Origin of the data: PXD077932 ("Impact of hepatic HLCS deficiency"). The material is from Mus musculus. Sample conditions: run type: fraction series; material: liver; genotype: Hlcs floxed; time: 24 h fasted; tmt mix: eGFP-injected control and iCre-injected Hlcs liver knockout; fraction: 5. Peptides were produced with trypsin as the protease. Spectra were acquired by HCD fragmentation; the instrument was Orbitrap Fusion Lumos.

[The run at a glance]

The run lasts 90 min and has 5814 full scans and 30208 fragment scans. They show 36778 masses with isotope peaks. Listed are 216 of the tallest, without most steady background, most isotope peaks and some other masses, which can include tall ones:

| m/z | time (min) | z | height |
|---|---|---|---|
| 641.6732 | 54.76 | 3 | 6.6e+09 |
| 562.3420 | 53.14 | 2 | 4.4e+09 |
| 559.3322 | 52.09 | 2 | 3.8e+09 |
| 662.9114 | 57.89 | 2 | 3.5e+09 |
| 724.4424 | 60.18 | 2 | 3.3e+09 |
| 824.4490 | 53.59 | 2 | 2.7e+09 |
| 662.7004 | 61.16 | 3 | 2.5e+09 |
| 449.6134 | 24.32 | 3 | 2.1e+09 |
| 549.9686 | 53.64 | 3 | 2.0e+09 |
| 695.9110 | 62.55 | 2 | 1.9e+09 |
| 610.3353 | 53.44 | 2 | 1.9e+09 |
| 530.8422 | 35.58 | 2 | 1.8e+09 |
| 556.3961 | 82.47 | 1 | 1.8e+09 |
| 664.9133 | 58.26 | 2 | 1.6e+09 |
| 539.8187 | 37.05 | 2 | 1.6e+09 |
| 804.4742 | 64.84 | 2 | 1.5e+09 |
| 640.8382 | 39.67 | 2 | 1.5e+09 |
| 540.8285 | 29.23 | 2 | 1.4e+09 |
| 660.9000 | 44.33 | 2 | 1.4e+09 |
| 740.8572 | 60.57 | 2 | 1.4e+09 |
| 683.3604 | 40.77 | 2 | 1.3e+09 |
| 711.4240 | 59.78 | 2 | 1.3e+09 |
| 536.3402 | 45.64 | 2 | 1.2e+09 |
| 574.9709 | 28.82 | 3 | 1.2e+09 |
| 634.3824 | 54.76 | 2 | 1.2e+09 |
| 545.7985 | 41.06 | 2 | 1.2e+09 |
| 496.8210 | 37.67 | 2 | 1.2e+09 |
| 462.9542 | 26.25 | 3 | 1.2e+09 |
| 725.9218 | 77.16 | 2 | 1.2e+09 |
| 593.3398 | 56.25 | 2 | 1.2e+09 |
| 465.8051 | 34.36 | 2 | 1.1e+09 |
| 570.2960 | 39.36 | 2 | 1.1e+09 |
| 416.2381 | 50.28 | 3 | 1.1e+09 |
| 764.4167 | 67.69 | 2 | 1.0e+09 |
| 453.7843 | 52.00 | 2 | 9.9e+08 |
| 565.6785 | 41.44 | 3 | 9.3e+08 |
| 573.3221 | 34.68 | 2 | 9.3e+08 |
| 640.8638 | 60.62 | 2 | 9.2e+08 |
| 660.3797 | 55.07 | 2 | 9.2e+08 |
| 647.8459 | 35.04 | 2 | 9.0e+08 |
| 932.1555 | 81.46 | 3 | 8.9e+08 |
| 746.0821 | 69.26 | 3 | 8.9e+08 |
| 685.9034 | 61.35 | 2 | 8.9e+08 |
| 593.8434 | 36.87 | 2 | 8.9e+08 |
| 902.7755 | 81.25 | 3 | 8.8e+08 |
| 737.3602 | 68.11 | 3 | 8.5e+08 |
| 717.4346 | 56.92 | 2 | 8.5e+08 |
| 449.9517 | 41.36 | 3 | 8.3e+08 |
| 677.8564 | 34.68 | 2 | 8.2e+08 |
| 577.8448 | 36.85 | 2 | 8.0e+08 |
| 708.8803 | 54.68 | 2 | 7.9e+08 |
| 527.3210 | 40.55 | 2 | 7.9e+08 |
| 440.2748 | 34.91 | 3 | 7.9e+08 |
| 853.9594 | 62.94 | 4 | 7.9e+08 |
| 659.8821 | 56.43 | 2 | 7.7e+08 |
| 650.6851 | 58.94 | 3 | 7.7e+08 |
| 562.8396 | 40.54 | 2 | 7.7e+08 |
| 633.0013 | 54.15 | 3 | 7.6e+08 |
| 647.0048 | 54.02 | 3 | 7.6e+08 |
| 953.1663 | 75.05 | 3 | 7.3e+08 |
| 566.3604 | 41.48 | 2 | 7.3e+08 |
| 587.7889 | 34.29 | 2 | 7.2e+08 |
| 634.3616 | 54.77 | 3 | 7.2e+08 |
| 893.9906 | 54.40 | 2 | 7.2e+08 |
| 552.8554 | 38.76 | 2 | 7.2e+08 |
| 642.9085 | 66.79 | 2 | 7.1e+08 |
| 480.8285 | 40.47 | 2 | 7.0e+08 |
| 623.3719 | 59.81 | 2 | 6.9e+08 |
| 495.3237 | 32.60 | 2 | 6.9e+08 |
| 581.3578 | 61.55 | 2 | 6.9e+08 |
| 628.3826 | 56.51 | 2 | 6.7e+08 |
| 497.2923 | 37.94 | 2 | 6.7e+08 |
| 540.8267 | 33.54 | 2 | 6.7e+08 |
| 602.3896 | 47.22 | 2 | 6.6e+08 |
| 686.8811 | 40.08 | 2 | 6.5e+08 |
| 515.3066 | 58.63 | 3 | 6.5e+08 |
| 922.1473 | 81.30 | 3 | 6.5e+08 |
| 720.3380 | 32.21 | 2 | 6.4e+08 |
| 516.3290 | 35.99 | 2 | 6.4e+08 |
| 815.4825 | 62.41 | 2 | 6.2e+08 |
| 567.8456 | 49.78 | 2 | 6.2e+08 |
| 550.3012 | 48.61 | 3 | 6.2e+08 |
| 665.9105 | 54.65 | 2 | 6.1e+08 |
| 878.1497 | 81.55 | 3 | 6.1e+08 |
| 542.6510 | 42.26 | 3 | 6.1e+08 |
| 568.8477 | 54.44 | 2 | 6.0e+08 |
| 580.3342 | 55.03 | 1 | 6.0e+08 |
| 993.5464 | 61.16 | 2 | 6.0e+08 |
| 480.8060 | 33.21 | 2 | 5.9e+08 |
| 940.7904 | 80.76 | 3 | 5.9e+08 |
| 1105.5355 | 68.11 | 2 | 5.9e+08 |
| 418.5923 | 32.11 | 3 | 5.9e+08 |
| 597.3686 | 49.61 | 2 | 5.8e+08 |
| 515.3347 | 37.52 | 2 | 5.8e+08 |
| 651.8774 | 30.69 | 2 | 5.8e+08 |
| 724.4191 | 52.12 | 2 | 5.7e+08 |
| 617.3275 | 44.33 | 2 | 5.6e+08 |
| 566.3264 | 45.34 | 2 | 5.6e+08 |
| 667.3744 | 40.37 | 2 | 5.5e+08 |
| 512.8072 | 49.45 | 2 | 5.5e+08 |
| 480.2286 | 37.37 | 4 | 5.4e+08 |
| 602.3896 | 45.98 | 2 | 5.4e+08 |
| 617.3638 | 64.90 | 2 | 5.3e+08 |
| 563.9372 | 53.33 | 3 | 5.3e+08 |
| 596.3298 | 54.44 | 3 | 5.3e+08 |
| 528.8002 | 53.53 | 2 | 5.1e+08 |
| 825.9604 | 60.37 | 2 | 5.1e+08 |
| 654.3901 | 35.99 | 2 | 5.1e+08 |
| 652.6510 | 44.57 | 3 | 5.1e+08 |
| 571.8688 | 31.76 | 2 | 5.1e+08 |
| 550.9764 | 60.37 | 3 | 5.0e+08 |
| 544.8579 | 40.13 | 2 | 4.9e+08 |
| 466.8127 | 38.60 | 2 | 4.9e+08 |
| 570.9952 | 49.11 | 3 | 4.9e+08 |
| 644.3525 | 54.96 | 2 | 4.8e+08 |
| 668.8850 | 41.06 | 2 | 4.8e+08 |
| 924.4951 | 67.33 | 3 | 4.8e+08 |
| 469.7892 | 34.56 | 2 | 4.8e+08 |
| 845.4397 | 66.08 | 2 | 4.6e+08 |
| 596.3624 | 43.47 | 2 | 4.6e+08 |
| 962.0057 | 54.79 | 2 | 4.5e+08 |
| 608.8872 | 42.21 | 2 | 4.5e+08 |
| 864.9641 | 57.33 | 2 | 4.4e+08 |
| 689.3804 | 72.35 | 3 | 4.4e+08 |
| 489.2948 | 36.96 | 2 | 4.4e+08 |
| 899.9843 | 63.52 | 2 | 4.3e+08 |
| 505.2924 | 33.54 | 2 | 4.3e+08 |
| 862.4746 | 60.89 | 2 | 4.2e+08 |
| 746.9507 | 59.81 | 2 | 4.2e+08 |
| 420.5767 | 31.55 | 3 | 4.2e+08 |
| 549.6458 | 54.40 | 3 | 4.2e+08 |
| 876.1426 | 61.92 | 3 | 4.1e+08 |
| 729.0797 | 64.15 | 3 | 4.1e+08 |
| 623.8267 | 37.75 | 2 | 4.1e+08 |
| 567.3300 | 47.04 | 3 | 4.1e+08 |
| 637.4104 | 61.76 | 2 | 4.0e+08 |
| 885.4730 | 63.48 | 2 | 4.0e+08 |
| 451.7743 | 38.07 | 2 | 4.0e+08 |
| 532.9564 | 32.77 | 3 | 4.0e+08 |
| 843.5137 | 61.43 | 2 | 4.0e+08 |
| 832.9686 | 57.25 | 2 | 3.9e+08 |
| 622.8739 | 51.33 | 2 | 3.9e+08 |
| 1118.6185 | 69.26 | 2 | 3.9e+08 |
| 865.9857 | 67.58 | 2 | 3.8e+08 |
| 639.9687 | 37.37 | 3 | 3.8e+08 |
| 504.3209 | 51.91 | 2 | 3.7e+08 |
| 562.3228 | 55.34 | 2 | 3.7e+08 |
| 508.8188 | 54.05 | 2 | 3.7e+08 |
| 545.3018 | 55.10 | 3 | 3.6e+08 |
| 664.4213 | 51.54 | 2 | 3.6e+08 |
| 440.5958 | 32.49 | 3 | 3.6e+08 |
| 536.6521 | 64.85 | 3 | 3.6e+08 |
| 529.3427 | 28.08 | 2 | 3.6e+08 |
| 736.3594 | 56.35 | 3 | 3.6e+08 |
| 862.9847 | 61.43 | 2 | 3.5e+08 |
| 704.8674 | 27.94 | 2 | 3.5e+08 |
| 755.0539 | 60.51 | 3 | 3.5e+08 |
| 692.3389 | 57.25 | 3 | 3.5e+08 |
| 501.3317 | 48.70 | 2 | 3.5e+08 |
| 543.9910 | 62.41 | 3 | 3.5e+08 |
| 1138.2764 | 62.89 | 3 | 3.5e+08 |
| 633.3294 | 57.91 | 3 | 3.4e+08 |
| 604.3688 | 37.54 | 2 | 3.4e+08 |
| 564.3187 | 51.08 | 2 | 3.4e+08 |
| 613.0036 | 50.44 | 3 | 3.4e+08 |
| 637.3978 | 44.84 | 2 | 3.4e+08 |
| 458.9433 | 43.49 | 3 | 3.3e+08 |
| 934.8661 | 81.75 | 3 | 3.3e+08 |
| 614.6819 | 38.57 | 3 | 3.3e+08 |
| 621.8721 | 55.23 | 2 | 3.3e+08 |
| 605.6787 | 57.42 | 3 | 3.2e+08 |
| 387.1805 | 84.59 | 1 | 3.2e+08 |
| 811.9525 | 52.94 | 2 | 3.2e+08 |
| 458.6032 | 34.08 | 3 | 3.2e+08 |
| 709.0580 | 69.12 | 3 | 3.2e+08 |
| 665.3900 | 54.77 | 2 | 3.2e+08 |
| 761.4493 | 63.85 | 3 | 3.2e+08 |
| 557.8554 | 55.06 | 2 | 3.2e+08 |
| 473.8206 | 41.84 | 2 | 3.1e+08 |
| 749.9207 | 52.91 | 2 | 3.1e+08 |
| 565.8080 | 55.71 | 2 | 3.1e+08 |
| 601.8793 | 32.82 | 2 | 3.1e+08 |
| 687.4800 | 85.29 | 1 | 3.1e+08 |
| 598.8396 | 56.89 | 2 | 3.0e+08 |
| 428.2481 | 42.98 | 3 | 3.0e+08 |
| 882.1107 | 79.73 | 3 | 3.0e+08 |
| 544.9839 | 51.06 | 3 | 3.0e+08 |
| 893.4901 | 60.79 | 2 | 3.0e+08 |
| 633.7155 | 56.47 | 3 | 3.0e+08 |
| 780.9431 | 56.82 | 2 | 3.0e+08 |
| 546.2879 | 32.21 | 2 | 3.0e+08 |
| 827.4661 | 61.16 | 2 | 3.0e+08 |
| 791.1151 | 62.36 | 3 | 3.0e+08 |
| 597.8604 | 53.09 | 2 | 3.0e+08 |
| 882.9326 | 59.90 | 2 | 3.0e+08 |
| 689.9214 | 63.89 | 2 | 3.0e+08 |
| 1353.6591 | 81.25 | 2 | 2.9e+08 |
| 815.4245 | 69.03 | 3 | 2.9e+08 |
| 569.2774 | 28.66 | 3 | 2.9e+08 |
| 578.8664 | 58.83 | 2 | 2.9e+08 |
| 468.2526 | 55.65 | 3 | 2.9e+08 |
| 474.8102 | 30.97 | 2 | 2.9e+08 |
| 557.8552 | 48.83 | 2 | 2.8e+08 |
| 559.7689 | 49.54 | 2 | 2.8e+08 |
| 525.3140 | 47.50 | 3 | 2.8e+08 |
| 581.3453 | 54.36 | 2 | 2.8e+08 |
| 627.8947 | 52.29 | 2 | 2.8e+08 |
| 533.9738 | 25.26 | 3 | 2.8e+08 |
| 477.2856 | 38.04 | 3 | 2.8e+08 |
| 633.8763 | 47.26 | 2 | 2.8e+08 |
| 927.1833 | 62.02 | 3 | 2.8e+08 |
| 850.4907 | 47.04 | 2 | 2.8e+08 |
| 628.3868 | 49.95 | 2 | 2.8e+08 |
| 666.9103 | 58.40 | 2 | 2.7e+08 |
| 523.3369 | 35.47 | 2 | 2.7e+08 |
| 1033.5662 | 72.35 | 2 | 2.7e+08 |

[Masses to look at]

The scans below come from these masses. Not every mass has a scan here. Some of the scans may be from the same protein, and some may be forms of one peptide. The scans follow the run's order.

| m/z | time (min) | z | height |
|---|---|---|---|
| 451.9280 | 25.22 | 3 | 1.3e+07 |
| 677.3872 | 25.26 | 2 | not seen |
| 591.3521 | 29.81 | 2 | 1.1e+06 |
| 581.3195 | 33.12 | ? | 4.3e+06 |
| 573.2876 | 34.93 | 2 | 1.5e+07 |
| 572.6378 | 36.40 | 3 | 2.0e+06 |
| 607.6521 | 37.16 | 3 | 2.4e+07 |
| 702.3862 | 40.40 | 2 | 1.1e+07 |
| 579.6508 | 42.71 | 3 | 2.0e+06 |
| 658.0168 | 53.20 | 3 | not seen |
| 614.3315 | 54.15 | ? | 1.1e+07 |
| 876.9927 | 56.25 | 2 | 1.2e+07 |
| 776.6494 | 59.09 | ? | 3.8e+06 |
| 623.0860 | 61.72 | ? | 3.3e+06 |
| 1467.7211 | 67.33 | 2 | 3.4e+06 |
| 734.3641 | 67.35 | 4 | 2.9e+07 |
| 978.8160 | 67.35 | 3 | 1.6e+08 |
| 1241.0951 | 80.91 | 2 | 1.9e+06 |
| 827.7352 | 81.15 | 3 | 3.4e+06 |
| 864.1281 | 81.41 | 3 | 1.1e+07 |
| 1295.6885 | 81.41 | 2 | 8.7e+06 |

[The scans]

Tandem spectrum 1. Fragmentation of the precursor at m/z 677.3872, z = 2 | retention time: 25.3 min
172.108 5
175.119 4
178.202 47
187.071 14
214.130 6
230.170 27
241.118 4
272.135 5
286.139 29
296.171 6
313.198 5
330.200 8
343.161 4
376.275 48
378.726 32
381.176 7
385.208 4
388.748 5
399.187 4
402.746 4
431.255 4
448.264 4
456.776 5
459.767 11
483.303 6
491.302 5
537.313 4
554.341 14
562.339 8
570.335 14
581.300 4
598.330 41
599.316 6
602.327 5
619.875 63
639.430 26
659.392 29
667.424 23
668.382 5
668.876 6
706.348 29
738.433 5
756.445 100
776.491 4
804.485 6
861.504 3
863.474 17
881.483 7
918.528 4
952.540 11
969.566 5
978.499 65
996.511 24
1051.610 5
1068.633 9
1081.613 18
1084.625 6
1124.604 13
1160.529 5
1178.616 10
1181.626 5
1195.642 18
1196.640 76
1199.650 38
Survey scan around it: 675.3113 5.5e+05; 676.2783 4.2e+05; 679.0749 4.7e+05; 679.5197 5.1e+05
Call: DAVVGRPPADK(tmt) (99%)
Peak identities: {"y1": 376.275, "y2": 491.302, "y3": 562.339, "y4": 659.392, "y5": 756.445, "y5²⁺": 378.726, "y6²⁺": 456.776, "y7": 969.566, "y8": 1068.633, "y10²⁺": 619.875, "b2": 187.071, "b3": 286.139, "b4": 385.208, "b6": 598.330, "b9": 863.474, "b10": 978.499, "y5-H2O": 738.433, "y6-NH3²⁺": 448.264, "y7-NH3": 952.540, "y8-NH3": 1051.610, "b6-NH3": 581.300, "a6": 570.335, "precursor-H2O²⁺": 668.382, "precursor-NH3²⁺": 668.876, "GR internal": 214.130, "VGR internal": 313.198, "PPAD internal": 381.176, "cleaved tag": 230.170}

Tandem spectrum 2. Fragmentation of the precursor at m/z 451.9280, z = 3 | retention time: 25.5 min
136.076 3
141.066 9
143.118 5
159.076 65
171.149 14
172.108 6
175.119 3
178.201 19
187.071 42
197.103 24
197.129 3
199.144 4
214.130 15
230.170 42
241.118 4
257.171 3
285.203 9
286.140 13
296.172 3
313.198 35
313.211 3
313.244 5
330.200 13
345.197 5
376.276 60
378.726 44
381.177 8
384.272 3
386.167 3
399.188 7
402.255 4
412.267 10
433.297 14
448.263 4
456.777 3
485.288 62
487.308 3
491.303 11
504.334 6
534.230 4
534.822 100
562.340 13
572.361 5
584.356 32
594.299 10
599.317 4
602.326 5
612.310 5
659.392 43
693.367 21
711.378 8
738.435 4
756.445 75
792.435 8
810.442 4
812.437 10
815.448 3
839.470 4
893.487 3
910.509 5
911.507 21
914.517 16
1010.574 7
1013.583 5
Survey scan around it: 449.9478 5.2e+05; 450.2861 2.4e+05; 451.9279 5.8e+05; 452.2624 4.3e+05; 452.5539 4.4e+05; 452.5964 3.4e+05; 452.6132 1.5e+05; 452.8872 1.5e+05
The same neutral mass as scan 1, at another charge and at about the same time. Recurring here: scan 1's b3, y1, y2, y3, y4, y5, y5²⁺ and y6²⁺.
Call: DAVVGRPPADK(tmt) (99%)
Peak identities: {"y1": 376.276, "y2": 491.303, "y3": 562.340, "y4": 659.392, "y4²⁺": 330.200, "y5": 756.445, "y5²⁺": 378.726, "y6²⁺": 456.777, "y7²⁺": 485.288, "y8²⁺": 534.822, "y9²⁺": 584.356, "b2": 187.071, "b3": 286.140, "b8": 792.435, "y5-H2O": 738.435, "y6-NH3²⁺": 448.263, "a2": 159.076, "VV-CO internal": 171.149, "VV internal": 199.144, "GR internal": 214.130, "VGR internal": 313.198, "PPAD internal": 381.177, "VVGR internal": 412.267, "cleaved tag": 230.170}

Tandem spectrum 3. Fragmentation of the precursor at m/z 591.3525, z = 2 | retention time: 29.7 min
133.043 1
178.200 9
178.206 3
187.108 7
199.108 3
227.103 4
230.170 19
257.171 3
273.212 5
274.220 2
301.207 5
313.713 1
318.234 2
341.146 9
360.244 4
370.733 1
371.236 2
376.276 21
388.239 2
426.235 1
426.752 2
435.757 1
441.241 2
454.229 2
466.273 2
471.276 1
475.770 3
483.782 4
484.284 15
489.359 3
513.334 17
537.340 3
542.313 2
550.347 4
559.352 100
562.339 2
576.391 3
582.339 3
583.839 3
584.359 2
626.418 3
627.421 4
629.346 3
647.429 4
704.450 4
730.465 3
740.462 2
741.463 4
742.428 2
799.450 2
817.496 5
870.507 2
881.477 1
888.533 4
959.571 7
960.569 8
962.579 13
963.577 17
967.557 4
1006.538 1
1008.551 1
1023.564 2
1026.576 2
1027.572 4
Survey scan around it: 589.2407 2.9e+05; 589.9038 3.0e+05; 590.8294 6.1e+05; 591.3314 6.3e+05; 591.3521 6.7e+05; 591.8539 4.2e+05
Call: (tmt)-ASM(ox)ASLK(tmt) (90%)
Peak identities: {"y1": 376.276, "y2": 489.359, "y3": 576.391, "y4": 647.429, "b1": 301.207, "b2": 388.239, "y5-CH4SO": 730.465, "y6-CH4SO": 817.496, "b3-CH4SO": 471.276, "b4-CH4SO": 542.313, "b5-CH4SO": 629.346, "b6-CH4SO": 742.428, "a1": 273.212, "a2": 360.244, "precursor-CH4SO²⁺": 559.352, "cleaved tag": 230.170}

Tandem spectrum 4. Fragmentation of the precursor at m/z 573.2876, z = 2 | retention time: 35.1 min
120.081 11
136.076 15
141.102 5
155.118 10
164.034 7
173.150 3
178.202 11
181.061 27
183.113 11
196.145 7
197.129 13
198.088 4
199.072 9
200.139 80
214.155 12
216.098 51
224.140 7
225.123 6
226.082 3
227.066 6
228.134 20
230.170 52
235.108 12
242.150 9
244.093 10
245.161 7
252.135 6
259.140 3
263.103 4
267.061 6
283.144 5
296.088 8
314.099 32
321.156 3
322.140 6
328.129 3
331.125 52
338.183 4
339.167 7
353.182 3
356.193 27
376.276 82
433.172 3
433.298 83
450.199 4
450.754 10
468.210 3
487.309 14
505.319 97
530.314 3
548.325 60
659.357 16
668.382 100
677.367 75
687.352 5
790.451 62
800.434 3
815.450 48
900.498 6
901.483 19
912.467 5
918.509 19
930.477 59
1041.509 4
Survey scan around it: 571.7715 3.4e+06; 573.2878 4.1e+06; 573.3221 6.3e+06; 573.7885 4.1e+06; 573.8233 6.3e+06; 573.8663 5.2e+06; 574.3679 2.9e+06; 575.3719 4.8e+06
Call: SQDFYEK(tmt) (99%)
Peak identities: {"y1": 376.276, "y2": 505.319, "y3": 668.382, "y4": 815.450, "y5": 930.477, "b2": 216.098, "b3": 331.125, "y2-H2O": 487.309, "y5-H2O": 912.467, "y6-NH3": 1041.509, "b2-H2O": 198.088, "b2-NH3": 199.072, "b3-NH3": 314.099, "DF-CO internal": 235.108, "QD internal": 244.093, "DF internal": 263.103, "immonium F": 120.081, "immonium Y": 136.076, "cleaved tag": 230.170}

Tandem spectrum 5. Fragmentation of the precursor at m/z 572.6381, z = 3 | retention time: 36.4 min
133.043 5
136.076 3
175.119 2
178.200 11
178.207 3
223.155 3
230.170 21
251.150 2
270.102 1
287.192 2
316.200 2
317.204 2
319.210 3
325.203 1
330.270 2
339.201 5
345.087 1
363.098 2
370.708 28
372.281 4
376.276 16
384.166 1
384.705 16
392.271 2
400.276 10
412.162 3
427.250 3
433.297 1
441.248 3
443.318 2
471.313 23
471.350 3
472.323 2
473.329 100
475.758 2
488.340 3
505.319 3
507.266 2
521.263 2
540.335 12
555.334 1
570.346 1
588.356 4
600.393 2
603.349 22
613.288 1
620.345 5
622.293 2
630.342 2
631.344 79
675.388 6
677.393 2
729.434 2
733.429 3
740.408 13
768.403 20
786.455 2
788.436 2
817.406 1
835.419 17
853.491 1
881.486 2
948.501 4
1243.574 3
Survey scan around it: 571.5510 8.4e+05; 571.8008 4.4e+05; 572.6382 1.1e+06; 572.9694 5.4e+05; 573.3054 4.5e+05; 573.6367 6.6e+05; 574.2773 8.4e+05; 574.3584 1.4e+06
Call: (tmt)-GIAC(cam)HIC(cam)SDPK(tmt) (99%)
Peak identities: {"y1": 376.276, "y2": 473.329, "y3": 588.356, "y4": 675.388, "y5": 835.419, "y6": 948.501, "b1": 287.192, "b2": 400.276, "b3": 471.313, "b4": 631.344, "b5": 768.403, "b5²⁺": 384.705, "b6": 881.486, "b6²⁺": 441.248, "b7²⁺": 521.263, "b9": 1243.574, "b9²⁺": 622.293, "y3-H2O": 570.346, "y5-H2O": 817.406, "b9-H2O²⁺": 613.288, "a2": 372.281, "a3": 443.318, "a4": 603.349, "a5": 740.408, "a6": 853.491, "HI-CO internal": 223.155, "HI internal": 251.150, "C(cam)SD-H2O internal": 345.087, "C(cam)SD internal": 363.098, "immonium C(cam)": 133.043, "cleaved tag": 230.170}

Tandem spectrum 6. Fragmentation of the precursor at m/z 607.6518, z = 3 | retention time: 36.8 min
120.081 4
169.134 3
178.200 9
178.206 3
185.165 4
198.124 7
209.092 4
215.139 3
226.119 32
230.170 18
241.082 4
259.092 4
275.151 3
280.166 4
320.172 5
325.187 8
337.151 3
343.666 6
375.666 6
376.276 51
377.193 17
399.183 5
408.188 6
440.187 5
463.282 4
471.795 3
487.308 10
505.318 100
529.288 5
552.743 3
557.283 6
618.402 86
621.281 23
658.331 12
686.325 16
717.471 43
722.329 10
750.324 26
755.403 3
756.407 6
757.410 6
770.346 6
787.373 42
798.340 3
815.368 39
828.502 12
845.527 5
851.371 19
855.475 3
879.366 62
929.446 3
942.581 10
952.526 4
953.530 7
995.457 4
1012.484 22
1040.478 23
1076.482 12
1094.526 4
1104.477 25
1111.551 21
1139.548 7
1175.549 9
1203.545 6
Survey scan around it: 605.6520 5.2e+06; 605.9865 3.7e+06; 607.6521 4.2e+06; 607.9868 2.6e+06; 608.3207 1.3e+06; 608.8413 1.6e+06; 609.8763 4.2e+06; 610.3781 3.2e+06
Call: RYGPM(ox)EEPQVIEK(tmt) (95%)
Peak identities: {"y1": 376.276, "y2": 505.318, "y3": 618.402, "y4": 717.471, "y5": 845.527, "y6": 942.581, "y6²⁺": 471.795, "b2": 320.172, "b3": 377.193, "b5": 621.281, "b6": 750.324, "b6²⁺": 375.666, "b7": 879.366, "b7²⁺": 440.187, "b9": 1104.477, "b9²⁺": 552.743, "b10": 1203.545, "y2-H2O": 487.308, "y5-NH3": 828.502, "y6-NH3²⁺": 463.282, "b5-CH4SO": 557.283, "b6-CH4SO": 686.325, "b7-CH4SO": 815.368, "b9-CH4SO": 1040.478, "b10-CH4SO": 1139.548, "a6": 722.329, "a7": 851.371, "a9": 1076.482, "a10": 1175.549, "PQ-CO internal": 198.124, "PQ internal": 226.119, "EE-H2O internal": 241.082, "EE internal": 259.092, "PQV internal": 325.187, "cleaved tag": 230.170}

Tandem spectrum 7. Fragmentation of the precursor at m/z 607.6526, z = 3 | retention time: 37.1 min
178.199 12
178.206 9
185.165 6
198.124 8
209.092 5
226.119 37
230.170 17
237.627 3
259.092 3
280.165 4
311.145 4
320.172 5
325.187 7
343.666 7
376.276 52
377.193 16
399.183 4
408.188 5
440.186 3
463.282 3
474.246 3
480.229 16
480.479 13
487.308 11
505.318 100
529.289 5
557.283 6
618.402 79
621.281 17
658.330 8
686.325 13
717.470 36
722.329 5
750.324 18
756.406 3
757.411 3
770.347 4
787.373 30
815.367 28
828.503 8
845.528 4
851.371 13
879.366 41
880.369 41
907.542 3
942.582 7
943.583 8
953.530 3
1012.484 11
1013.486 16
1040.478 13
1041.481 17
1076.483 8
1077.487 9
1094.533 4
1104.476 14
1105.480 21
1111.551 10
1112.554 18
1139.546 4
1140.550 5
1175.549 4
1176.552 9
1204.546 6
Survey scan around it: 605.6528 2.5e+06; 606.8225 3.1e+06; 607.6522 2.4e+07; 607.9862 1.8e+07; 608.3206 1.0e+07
Same precursor as scan 6 and at about the same time. Recurring here: that scan's b7²⁺, b9, y1, y2, y3, y4, y5 and y6.
Call: RYGPM(ox)EEPQVIEK(tmt) (99%)
Peak identities: {"y1": 376.276, "y2": 505.318, "y3": 618.402, "y4": 717.470, "y5": 845.528, "y6": 942.582, "b2": 320.172, "b3": 377.193, "b4": 474.246, "b4²⁺": 237.627, "b5": 621.281, "b5²⁺": 311.145, "b6": 750.324, "b7": 879.366, "b7²⁺": 440.186, "b9": 1104.476, "y2-H2O": 487.308, "y5-NH3": 828.503, "y6-NH3²⁺": 463.282, "b5-CH4SO": 557.283, "b6-CH4SO": 686.325, "b7-CH4SO": 815.367, "b9-CH4SO": 1040.478, "b10-CH4SO": 1139.546, "a6": 722.329, "a7": 851.371, "a9": 1076.483, "PQ-CO internal": 198.124, "PQ internal": 226.119, "EE internal": 259.092, "PQV internal": 325.187, "cleaved tag": 230.170, "b7 isotope": 880.369, "y6 isotope": 943.583, "b9-CH4SO isotope": 1041.481, "a9 isotope": 1077.487, "b10-CH4SO isotope": 1140.550}

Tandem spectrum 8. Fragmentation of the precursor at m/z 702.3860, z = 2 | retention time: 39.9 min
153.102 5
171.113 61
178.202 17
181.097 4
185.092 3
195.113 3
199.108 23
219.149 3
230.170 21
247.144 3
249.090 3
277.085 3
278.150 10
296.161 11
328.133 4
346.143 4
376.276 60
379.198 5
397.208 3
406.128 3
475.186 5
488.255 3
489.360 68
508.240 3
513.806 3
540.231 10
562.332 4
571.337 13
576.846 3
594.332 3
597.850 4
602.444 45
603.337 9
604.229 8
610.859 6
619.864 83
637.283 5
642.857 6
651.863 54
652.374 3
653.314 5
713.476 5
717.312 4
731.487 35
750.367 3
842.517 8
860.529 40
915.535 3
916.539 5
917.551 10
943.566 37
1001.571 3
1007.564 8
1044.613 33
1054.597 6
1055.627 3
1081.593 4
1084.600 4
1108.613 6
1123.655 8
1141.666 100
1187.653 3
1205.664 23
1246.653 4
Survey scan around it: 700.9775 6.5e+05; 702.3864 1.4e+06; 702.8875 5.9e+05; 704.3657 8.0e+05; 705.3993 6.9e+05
Call: TPPTM(ox)EEILK(tmt) (99%)
Peak identities: {"y1": 376.276, "y2": 489.360, "y3": 602.444, "y4": 731.487, "y5": 860.529, "y6": 1007.564, "y7": 1108.613, "y8": 1205.664, "y8²⁺": 603.337, "y9²⁺": 651.863, "b2": 199.108, "b3": 296.161, "b4": 397.208, "y4-H2O": 713.476, "y5-H2O": 842.517, "y6-CH4SO": 943.566, "y7-CH4SO": 1044.613, "y8-CH4SO": 1141.666, "y8-H2O": 1187.653, "y8-CH4SO²⁺": 571.337, "y8-H2O²⁺": 594.332, "y9-CH4SO²⁺": 619.864, "y9-H2O²⁺": 642.857, "b2-H2O": 181.097, "b3-H2O": 278.150, "b4-H2O": 379.198, "a2": 171.113, "PP internal": 195.113, "TM(ox) internal": 249.090, "M(ox)E internal": 277.085, "PTM(ox)-H2O internal": 328.133, "PTM(ox) internal": 346.143, "M(ox)EE internal": 406.128, "PTM(ox)E internal": 475.186, "PTM(ox)EE internal": 604.229, "PTM(ox)EEI internal": 717.312, "cleaved tag": 230.170}

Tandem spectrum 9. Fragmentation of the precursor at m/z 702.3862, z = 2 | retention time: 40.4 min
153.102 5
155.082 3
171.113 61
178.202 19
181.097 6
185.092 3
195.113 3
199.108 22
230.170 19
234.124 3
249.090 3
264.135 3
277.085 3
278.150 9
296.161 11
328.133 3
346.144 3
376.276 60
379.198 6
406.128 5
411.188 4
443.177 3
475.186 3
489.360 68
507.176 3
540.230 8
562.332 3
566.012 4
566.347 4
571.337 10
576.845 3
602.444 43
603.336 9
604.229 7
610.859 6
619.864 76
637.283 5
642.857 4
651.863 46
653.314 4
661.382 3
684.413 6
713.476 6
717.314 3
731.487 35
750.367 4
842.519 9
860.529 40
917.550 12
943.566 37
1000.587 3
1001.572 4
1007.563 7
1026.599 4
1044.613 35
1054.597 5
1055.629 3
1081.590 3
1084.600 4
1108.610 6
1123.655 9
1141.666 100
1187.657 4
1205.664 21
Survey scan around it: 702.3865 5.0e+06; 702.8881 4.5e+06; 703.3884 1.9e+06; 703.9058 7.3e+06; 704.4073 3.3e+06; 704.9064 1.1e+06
The same precursor as scan 8 and at about the same time. Shared peaks include scan 8's y3, y4, y5, y6, y7, y8, y8²⁺ and y9²⁺.
Call: TPPTM(ox)EEILK(tmt) (99%)
Peak identities: {"y1": 376.276, "y2": 489.360, "y3": 602.444, "y4": 731.487, "y5": 860.529, "y6": 1007.563, "y7": 1108.610, "y8": 1205.664, "y8²⁺": 603.336, "y9²⁺": 651.863, "b2": 199.108, "b3": 296.161, "y4-H2O": 713.476, "y5-H2O": 842.519, "y6-CH4SO": 943.566, "y7-CH4SO": 1044.613, "y8-CH4SO": 1141.666, "y8-H2O": 1187.657, "y8-CH4SO²⁺": 571.337, "y9-CH4SO²⁺": 619.864, "y9-H2O²⁺": 642.857, "b2-H2O": 181.097, "b3-H2O": 278.150, "b4-H2O": 379.198, "a2": 171.113, "PP internal": 195.113, "TM(ox) internal": 249.090, "M(ox)E internal": 277.085, "PTM(ox)-H2O internal": 328.133, "PTM(ox) internal": 346.144, "M(ox)EE internal": 406.128, "PTM(ox)E internal": 475.186, "TM(ox)EE internal": 507.176, "PTM(ox)EE internal": 604.229, "PTM(ox)EEI internal": 717.314, "cleaved tag": 230.170}

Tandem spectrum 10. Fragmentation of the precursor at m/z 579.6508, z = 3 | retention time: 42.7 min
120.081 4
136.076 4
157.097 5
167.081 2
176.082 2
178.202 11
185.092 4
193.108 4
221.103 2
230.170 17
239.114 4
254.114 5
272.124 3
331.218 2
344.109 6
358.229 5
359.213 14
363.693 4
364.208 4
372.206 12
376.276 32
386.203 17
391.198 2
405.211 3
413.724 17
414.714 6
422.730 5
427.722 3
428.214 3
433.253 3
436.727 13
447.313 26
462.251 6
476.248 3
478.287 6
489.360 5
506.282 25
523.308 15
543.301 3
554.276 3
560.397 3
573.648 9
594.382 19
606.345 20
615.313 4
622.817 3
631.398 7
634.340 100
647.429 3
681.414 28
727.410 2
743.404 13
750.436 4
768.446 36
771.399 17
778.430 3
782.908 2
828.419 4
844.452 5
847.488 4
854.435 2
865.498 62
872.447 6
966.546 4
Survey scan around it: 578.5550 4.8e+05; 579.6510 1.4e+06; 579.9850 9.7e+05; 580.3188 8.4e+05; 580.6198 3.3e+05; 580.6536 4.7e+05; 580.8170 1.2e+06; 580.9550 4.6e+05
Call: (tmt)-EFQHTPSSFAK(tmt) (99%)
Peak identities: {"y1": 376.276, "y2": 447.313, "y3": 594.382, "y4": 681.414, "y5": 768.446, "y6": 865.498, "y6²⁺": 433.253, "y7": 966.546, "b1": 359.213, "b2": 506.282, "b3": 634.340, "b4": 771.399, "b4²⁺": 386.203, "b5": 872.447, "b5²⁺": 436.727, "y5-H2O": 750.436, "y6-H2O": 847.488, "y8-H2O²⁺": 543.301, "b5-H2O": 854.435, "b5-H2O²⁺": 427.722, "b5-NH3²⁺": 428.214, "b6-H2O²⁺": 476.248, "a1": 331.218, "a2": 478.287, "a3": 606.345, "a4": 743.404, "a5": 844.452, "precursor-H2O³⁺": 573.648, "PS-CO internal": 157.097, "PS-H2O internal": 167.081, "PS internal": 185.092, "HT-H2O internal": 221.103, "HT internal": 239.114, "PSS-H2O internal": 254.114, "PSS internal": 272.124, "immonium F": 120.081, "cleaved tag": 230.170}

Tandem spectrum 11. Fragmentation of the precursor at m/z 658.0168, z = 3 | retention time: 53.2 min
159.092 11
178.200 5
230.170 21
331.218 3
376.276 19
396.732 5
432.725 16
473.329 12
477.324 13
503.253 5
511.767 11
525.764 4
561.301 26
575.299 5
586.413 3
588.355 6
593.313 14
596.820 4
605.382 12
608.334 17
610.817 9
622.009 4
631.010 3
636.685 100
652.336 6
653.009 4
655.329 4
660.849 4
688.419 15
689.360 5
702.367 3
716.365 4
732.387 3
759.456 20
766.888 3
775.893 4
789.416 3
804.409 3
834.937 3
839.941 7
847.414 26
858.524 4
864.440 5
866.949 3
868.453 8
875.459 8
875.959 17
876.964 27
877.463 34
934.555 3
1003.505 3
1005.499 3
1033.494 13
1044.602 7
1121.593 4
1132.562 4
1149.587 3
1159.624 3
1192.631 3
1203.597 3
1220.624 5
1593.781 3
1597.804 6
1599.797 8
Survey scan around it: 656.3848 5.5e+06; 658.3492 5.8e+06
Call: (tmt)-TFDRDWVAM(ox)QTK(tmt) (99%)
Peak identities: {"y1": 376.276, "y2": 477.324, "y3": 605.382, "b1": 331.218, "b3": 593.313, "b5": 864.440, "b5²⁺": 432.725, "b6²⁺": 525.764, "b7": 1149.587, "b7²⁺": 575.299, "b8": 1220.624, "b8²⁺": 610.817, "y3-NH3": 588.355, "y4-CH4SO": 688.419, "y5-CH4SO": 759.456, "y6-CH4SO": 858.524, "y7-CH4SO": 1044.602, "y8-CH4SO": 1159.624, "b4-NH3": 732.387, "b5-NH3": 847.414, "b6-NH3": 1033.494, "b7-NH3": 1132.562, "b8-NH3": 1203.597, "a7": 1121.593, "a8": 1192.631, "precursor-CH4SO³⁺": 636.685, "precursor-NH3³⁺": 652.336, "immonium W": 159.092, "cleaved tag": 230.170}

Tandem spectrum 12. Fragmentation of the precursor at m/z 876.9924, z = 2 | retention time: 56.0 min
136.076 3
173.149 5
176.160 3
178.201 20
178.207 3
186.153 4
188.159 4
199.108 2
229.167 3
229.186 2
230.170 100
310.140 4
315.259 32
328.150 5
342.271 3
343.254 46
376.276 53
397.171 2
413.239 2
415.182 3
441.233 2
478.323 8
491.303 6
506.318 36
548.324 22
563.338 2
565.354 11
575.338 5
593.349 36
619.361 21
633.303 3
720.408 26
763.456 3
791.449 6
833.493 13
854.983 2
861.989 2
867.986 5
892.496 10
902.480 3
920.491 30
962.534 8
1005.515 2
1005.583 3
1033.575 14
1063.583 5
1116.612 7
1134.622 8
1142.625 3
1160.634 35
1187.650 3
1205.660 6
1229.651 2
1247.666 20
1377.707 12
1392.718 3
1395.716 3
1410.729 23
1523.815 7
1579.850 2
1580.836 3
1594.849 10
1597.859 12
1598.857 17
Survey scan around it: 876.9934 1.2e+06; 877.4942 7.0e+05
Call: (tmt)-IYSPTEITAGDK(tmt) (99%)
Peak identities: {"y1": 376.276, "y2": 491.303, "y3": 548.324, "y4": 619.361, "y5": 720.408, "y6": 833.493, "y7": 962.534, "y8": 1063.583, "y9": 1160.634, "y10": 1247.666, "y11": 1410.729, "b1": 343.254, "b2": 506.318, "b3": 593.349, "b5": 791.449, "b6": 920.491, "b7": 1033.575, "b8": 1134.622, "b9": 1205.660, "b11": 1377.707, "y9-H2O": 1142.625, "y10-H2O": 1229.651, "y11-H2O": 1392.718, "b3-H2O": 575.338, "b6-H2O": 902.480, "b8-H2O": 1116.612, "b9-H2O": 1187.650, "a1": 315.259, "a2": 478.323, "a3": 565.354, "a5": 763.456, "a6": 892.496, "a7": 1005.583, "precursor-H2O²⁺": 867.986, "PT internal": 199.108, "PTE-H2O internal": 310.140, "PTE internal": 328.150, "SPTE internal": 415.182, "PTEI internal": 441.233, "immonium Y": 136.076, "cleaved tag": 230.170}

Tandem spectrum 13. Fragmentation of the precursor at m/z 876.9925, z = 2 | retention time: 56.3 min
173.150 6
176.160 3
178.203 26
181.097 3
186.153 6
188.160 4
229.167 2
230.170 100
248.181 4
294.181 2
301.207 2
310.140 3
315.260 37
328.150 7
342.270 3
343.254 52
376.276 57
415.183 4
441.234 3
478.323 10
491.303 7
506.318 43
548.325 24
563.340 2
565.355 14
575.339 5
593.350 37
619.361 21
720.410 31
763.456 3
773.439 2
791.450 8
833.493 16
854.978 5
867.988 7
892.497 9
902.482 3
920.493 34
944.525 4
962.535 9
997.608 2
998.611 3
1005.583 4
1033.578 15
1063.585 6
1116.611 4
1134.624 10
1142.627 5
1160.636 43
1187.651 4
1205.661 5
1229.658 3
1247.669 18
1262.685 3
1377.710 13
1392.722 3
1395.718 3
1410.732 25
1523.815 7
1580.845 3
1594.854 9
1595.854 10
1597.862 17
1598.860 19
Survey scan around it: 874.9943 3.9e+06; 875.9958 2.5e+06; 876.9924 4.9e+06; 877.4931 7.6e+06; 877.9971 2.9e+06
The same precursor as scan 12 and at about the same time. The peaks in common include that scan's y4, y5, y6, y7, y8, y9, y10 and y11.
Call: (tmt)-IYSPTEITAGDK(tmt) (99%)
Peak identities: {"y1": 376.276, "y2": 491.303, "y3": 548.325, "y4": 619.361, "y5": 720.410, "y6": 833.493, "y7": 962.535, "y8": 1063.585, "y9": 1160.636, "y10": 1247.669, "y11": 1410.732, "b1": 343.254, "b2": 506.318, "b3": 593.350, "b5": 791.450, "b6": 920.493, "b7": 1033.578, "b8": 1134.624, "b9": 1205.661, "b10": 1262.685, "b11": 1377.710, "y7-H2O": 944.525, "y9-H2O": 1142.627, "y10-H2O": 1229.658, "y11-H2O": 1392.722, "b3-H2O": 575.339, "b5-H2O": 773.439, "b6-H2O": 902.482, "b8-H2O": 1116.611, "b9-H2O": 1187.651, "a1": 315.260, "a2": 478.323, "a3": 565.355, "a5": 763.456, "a6": 892.497, "a7": 1005.583, "precursor-H2O²⁺": 867.988, "PTE-H2O internal": 310.140, "PTE internal": 328.150, "SPTE internal": 415.183, "PTEI internal": 441.234, "cleaved tag": 230.170}

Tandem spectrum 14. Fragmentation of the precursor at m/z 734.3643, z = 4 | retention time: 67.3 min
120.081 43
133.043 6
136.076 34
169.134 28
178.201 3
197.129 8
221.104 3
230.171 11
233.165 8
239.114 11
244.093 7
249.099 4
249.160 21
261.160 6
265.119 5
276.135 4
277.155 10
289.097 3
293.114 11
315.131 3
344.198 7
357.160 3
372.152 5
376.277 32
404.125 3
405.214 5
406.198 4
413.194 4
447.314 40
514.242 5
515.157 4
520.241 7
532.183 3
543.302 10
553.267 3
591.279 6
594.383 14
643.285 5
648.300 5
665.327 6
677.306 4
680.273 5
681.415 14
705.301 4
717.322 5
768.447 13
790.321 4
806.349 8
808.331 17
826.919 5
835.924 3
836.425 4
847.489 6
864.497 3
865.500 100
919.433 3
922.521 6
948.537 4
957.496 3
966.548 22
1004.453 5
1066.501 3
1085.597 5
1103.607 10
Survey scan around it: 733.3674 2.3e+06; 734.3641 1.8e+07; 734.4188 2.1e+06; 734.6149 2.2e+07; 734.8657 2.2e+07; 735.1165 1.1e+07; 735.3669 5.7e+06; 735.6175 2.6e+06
Relative to scan 10, the neutral mass is about 1197.50 Da heavier. Recurring here: that scan's y1, y2, y3, y4, y5, y6 and y7.
Call: YLQDAGC(cam)PVFLYEFQHTPSSFAK(tmt) (99%)
Peak identities: {"y1": 376.277, "y2": 447.314, "y3": 594.383, "y4": 681.415, "y5": 768.447, "y6": 865.500, "y7": 966.548, "y8": 1103.607, "y12²⁺": 835.924, "y21⁴⁺": 665.327, "b2": 277.155, "b3": 405.214, "b4": 520.241, "b5": 591.279, "b6": 648.300, "b7": 808.331, "b9": 1004.453, "y6-H2O": 847.489, "y7-H2O": 948.537, "y8-H2O": 1085.597, "y8-H2O²⁺": 543.302, "y12-H2O²⁺": 826.919, "y14-NH3²⁺": 957.496, "b7-H2O": 790.321, "a2": 249.160, "PV-CO internal": 169.134, "PV internal": 197.129, "HT-H2O internal": 221.104, "FL-CO internal": 233.165, "HT internal": 239.114, "QD internal": 244.093, "FL internal": 261.160, "YE-CO internal": 265.119, "FQ internal": 276.135, "AGC(cam) internal": 289.097, "YE internal": 293.114, "QDA internal": 315.131, "PVF internal": 344.198, "C(cam)PV internal": 357.160, "QDAG internal": 372.152, "DAGC(cam) internal": 404.125, "LYE internal": 406.198, "FQH internal": 413.194, "FQHT internal": 514.242, "FLYE internal": 553.267, "immonium F": 120.081, "immonium C(cam)": 133.043, "immonium Y": 136.076, "cleaved tag": 230.171, "y12²⁺ isotope": 836.425}

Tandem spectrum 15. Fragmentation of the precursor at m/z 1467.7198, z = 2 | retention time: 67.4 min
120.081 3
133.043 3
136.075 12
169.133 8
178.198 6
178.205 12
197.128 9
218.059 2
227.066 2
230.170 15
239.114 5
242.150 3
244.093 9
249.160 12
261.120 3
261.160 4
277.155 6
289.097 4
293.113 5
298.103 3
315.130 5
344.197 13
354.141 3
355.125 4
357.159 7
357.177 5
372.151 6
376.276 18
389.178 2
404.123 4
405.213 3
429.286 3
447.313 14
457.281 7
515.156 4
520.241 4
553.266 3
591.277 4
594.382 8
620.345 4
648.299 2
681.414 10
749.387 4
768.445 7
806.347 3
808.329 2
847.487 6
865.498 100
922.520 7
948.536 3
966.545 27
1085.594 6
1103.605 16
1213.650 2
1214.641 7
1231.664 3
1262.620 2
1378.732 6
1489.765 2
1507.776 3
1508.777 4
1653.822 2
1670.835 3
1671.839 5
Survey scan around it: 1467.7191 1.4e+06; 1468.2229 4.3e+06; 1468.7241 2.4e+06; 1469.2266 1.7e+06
The same neutral mass as scan 14, at another charge and at about the same time. Shared peaks include that scan's y1, y2, y3, y4, y5, y6, y7 and y8.
Call: YLQDAGC(cam)PVFLYEFQHTPSSFAK(tmt) (99%)
Peak identities: {"y1": 376.276, "y2": 447.313, "y3": 594.382, "y4": 681.414, "y5": 768.445, "y6": 865.498, "y7": 966.545, "y8": 1103.605, "y9": 1231.664, "y10": 1378.732, "y11": 1507.776, "y12": 1670.835, "b2": 277.155, "b3": 405.213, "b4": 520.241, "b5": 591.277, "b6": 648.299, "b7": 808.329, "y6-H2O": 847.487, "y7-H2O": 948.536, "y8-H2O": 1085.594, "y9-H2O": 1213.650, "y9-NH3": 1214.641, "y11-H2O": 1489.765, "y12-NH3": 1653.822, "a2": 249.160, "PV-CO internal": 169.133, "PV internal": 197.128, "GC(cam) internal": 218.059, "HT internal": 239.114, "LQ internal": 242.150, "QD internal": 244.093, "FL internal": 261.160, "AGC(cam) internal": 289.097, "YE internal": 293.113, "QDA internal": 315.130, "PVF internal": 344.197, "C(cam)PV internal": 357.159, "LQD internal": 357.177, "QDAG internal": 372.151, "DAGC(cam) internal": 404.123, "PVFL internal": 457.281, "FLYE internal": 553.266, "PVFLY internal": 620.345, "PVFLYE internal": 749.387, "immonium F": 120.081, "immonium C(cam)": 133.043, "immonium Y": 136.075, "cleaved tag": 230.170, "y11 isotope": 1508.777, "y12 isotope": 1671.839}

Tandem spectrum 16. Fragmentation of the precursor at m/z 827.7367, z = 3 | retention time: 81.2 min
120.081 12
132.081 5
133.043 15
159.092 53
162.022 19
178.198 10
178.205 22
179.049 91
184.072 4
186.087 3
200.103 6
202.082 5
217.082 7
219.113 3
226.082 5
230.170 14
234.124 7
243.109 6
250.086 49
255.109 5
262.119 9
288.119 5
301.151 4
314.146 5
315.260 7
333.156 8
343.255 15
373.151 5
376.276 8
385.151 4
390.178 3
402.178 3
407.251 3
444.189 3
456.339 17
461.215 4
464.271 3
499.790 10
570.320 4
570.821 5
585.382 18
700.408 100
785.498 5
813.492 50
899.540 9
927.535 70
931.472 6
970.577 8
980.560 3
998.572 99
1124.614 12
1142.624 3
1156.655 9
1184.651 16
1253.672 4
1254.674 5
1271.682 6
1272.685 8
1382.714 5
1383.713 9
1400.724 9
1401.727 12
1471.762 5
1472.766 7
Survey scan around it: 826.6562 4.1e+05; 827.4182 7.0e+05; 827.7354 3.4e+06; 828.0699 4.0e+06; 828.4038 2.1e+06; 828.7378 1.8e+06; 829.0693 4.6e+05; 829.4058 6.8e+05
Call: (tmt)-ILEDLNAWSEAQNFANSVAC(cam) (99%)
Peak identities: {"y1": 179.049, "y2": 250.086, "b1": 343.255, "b2": 456.339, "b3": 585.382, "b4": 700.408, "b5": 813.492, "b6": 927.535, "b7": 998.572, "b8": 1184.651, "b9": 1271.682, "b10": 1400.724, "b11": 1471.762, "b7-H2O": 980.560, "b9-H2O": 1253.672, "b10-H2O": 1382.714, "a1": 315.260, "a5": 785.498, "a6": 899.540, "a7": 970.577, "a8": 1156.655, "NS-H2O internal": 184.072, "NA internal": 186.087, "AQ internal": 200.103, "NS internal": 202.082, "SE internal": 217.082, "FA internal": 219.113, "NF-CO internal": 234.124, "QN internal": 243.109, "NF internal": 262.119, "SEA internal": 288.119, "NSV internal": 301.151, "AQN internal": 314.146, "NFA internal": 333.156, "QNF internal": 390.178, "AQNF internal": 461.215, "immonium F": 120.081, "immonium C(cam)": 133.043, "immonium W": 159.092, "cleaved tag": 230.170, "b9-H2O isotope": 1254.674, "b9 isotope": 1272.685, "b10 isotope": 1401.727, "b11 isotope": 1472.766}

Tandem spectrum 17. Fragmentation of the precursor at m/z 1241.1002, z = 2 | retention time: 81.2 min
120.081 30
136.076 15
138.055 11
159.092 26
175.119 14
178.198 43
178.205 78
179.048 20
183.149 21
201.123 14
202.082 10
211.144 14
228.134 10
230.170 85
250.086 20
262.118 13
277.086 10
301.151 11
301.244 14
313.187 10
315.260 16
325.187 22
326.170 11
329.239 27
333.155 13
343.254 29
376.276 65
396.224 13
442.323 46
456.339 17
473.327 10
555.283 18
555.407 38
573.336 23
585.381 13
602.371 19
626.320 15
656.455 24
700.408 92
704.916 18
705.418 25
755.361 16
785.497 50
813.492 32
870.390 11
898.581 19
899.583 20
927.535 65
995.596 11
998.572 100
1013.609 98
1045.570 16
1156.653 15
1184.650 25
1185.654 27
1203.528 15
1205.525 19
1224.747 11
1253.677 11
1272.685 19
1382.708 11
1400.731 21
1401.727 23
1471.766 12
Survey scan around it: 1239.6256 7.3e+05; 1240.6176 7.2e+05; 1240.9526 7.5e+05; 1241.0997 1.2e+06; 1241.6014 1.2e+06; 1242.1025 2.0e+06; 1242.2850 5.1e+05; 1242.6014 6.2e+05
Same neutral mass as scan 16, in a different charge state and at about the same time. Shared peaks include that scan's b5, b6, b7, b8, b10, b11, y1 and y2.
Call: (tmt)-ILEDLNAWSEAQNFANSVAC(cam) (99%)
Peak identities: {"y1": 179.048, "y2": 250.086, "b1": 343.254, "b2": 456.339, "b3": 585.381, "b4": 700.408, "b5": 813.492, "b6": 927.535, "b7": 998.572, "b8": 1184.650, "b10": 1400.731, "b11": 1471.766, "b9-H2O": 1253.677, "b10-H2O": 1382.708, "a1": 315.260, "a5": 785.497, "a8": 1156.653, "NSV internal": 301.151, "NFA internal": 333.155, "immonium F": 120.081, "immonium W": 159.092, "cleaved tag": 230.170, "b8 isotope": 1185.654, "b10 isotope": 1401.727}

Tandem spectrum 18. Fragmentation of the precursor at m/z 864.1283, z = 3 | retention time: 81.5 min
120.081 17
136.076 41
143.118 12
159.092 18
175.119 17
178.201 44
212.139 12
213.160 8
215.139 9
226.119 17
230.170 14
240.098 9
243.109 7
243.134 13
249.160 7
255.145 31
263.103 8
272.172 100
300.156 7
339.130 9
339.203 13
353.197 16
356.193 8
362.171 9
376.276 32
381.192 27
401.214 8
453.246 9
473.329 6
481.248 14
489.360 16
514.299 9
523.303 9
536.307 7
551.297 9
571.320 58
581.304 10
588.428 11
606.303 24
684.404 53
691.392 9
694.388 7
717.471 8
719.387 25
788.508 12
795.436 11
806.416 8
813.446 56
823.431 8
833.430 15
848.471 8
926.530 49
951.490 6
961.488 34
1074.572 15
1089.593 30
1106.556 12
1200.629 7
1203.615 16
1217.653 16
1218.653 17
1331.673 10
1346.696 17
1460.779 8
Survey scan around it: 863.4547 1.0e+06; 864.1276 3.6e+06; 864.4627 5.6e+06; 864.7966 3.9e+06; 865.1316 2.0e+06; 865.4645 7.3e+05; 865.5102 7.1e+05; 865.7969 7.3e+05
Call: GLPPWPQLNQLEQYLEIGLEPR (99%)
Peak identities: {"y1": 175.119, "y2": 272.172, "y3": 401.214, "y4": 514.299, "y5": 571.320, "y6": 684.404, "y7": 813.446, "y8": 926.530, "y9": 1089.593, "y10": 1217.653, "y11": 1346.696, "b5": 551.297, "y2-NH3": 255.145, "y7-H2O": 795.436, "y10-NH3": 1200.629, "a2": 143.118, "a5": 523.303, "LE-CO internal": 215.139, "PQ internal": 226.119, "NQ internal": 243.109, "LE internal": 243.134, "EIG internal": 300.156, "PQL internal": 339.203, "QLN internal": 356.193, "PPW internal": 381.192, "PQLN internal": 453.246, "PQLNQ internal": 581.304, "PPWPQ internal": 606.303, "PQLNQL internal": 694.388, "PPWPQL internal": 719.387, "immonium Y": 136.076, "immonium W": 159.092, "y10 isotope": 1218.653}

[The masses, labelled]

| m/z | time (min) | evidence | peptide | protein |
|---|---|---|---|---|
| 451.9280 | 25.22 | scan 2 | DAVVGRPPADK(tmt) | Atl3 |
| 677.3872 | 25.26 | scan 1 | DAVVGRPPADK(tmt) | Atl3 |
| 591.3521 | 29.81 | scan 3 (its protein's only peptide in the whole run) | (tmt)-ASM(ox)ASLK(tmt) | Larp7 (rests on one peptide) |
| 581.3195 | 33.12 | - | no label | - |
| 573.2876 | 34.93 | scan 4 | SQDFYEK(tmt) | Ndufaf2 |
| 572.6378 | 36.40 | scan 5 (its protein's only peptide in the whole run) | (tmt)-GIAC(cam)HIC(cam)SDPK(tmt) | Stab1 (rests on one peptide) |
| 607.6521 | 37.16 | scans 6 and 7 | RYGPM(ox)EEPQVIEK(tmt) | Gpx4 |
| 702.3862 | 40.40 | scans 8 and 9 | TPPTM(ox)EEILK(tmt) | Ndufaf2 |
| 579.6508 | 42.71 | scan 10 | (tmt)-EFQHTPSSFAK(tmt) | Ces3a (or a close relative) |
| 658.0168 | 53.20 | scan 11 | (tmt)-TFDRDWVAM(ox)QTK(tmt) | Cox4i1 |
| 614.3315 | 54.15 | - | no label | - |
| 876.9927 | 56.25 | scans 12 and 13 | (tmt)-IYSPTEITAGDK(tmt) | Ces3a (or a close relative) |
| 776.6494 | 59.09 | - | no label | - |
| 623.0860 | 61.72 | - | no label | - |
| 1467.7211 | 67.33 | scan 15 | YLQDAGC(cam)PVFLYEFQHTPSSFAK(tmt) | Ces3a |
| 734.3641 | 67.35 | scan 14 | YLQDAGC(cam)PVFLYEFQHTPSSFAK(tmt) | Ces3a |
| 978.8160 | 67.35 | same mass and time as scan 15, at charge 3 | YLQDAGC(cam)PVFLYEFQHTPSSFAK(tmt) | Ces3a |
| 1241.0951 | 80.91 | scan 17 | (tmt)-ILEDLNAWSEAQNFANSVAC(cam) | Ces3a |
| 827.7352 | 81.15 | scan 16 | (tmt)-ILEDLNAWSEAQNFANSVAC(cam) | Ces3a |
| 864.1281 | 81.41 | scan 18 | GLPPWPQLNQLEQYLEIGLEPR | Ces3a |
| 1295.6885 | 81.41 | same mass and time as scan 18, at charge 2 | GLPPWPQLNQLEQYLEIGLEPR | Ces3a |

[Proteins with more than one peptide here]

- Scans 4, 8 and 9: 2 peptides of NADH dehydrogenase [ubiquinone] 1 alpha subcomplex assembly factor 2 (Ndufaf2, Q59J78). These scans cover residues 81-90 and 102-108 of its 168 residues.
- Scans 10, 12, 13, 14, 15, 16, 17 and 18: 5 peptides of Carboxylesterase 3A (Ces3a, Q63880). These scans cover residues 132-143, 265-284, 428-450 and 513-534 of its 571 residues. 2 of the peptides could also come from a close relative.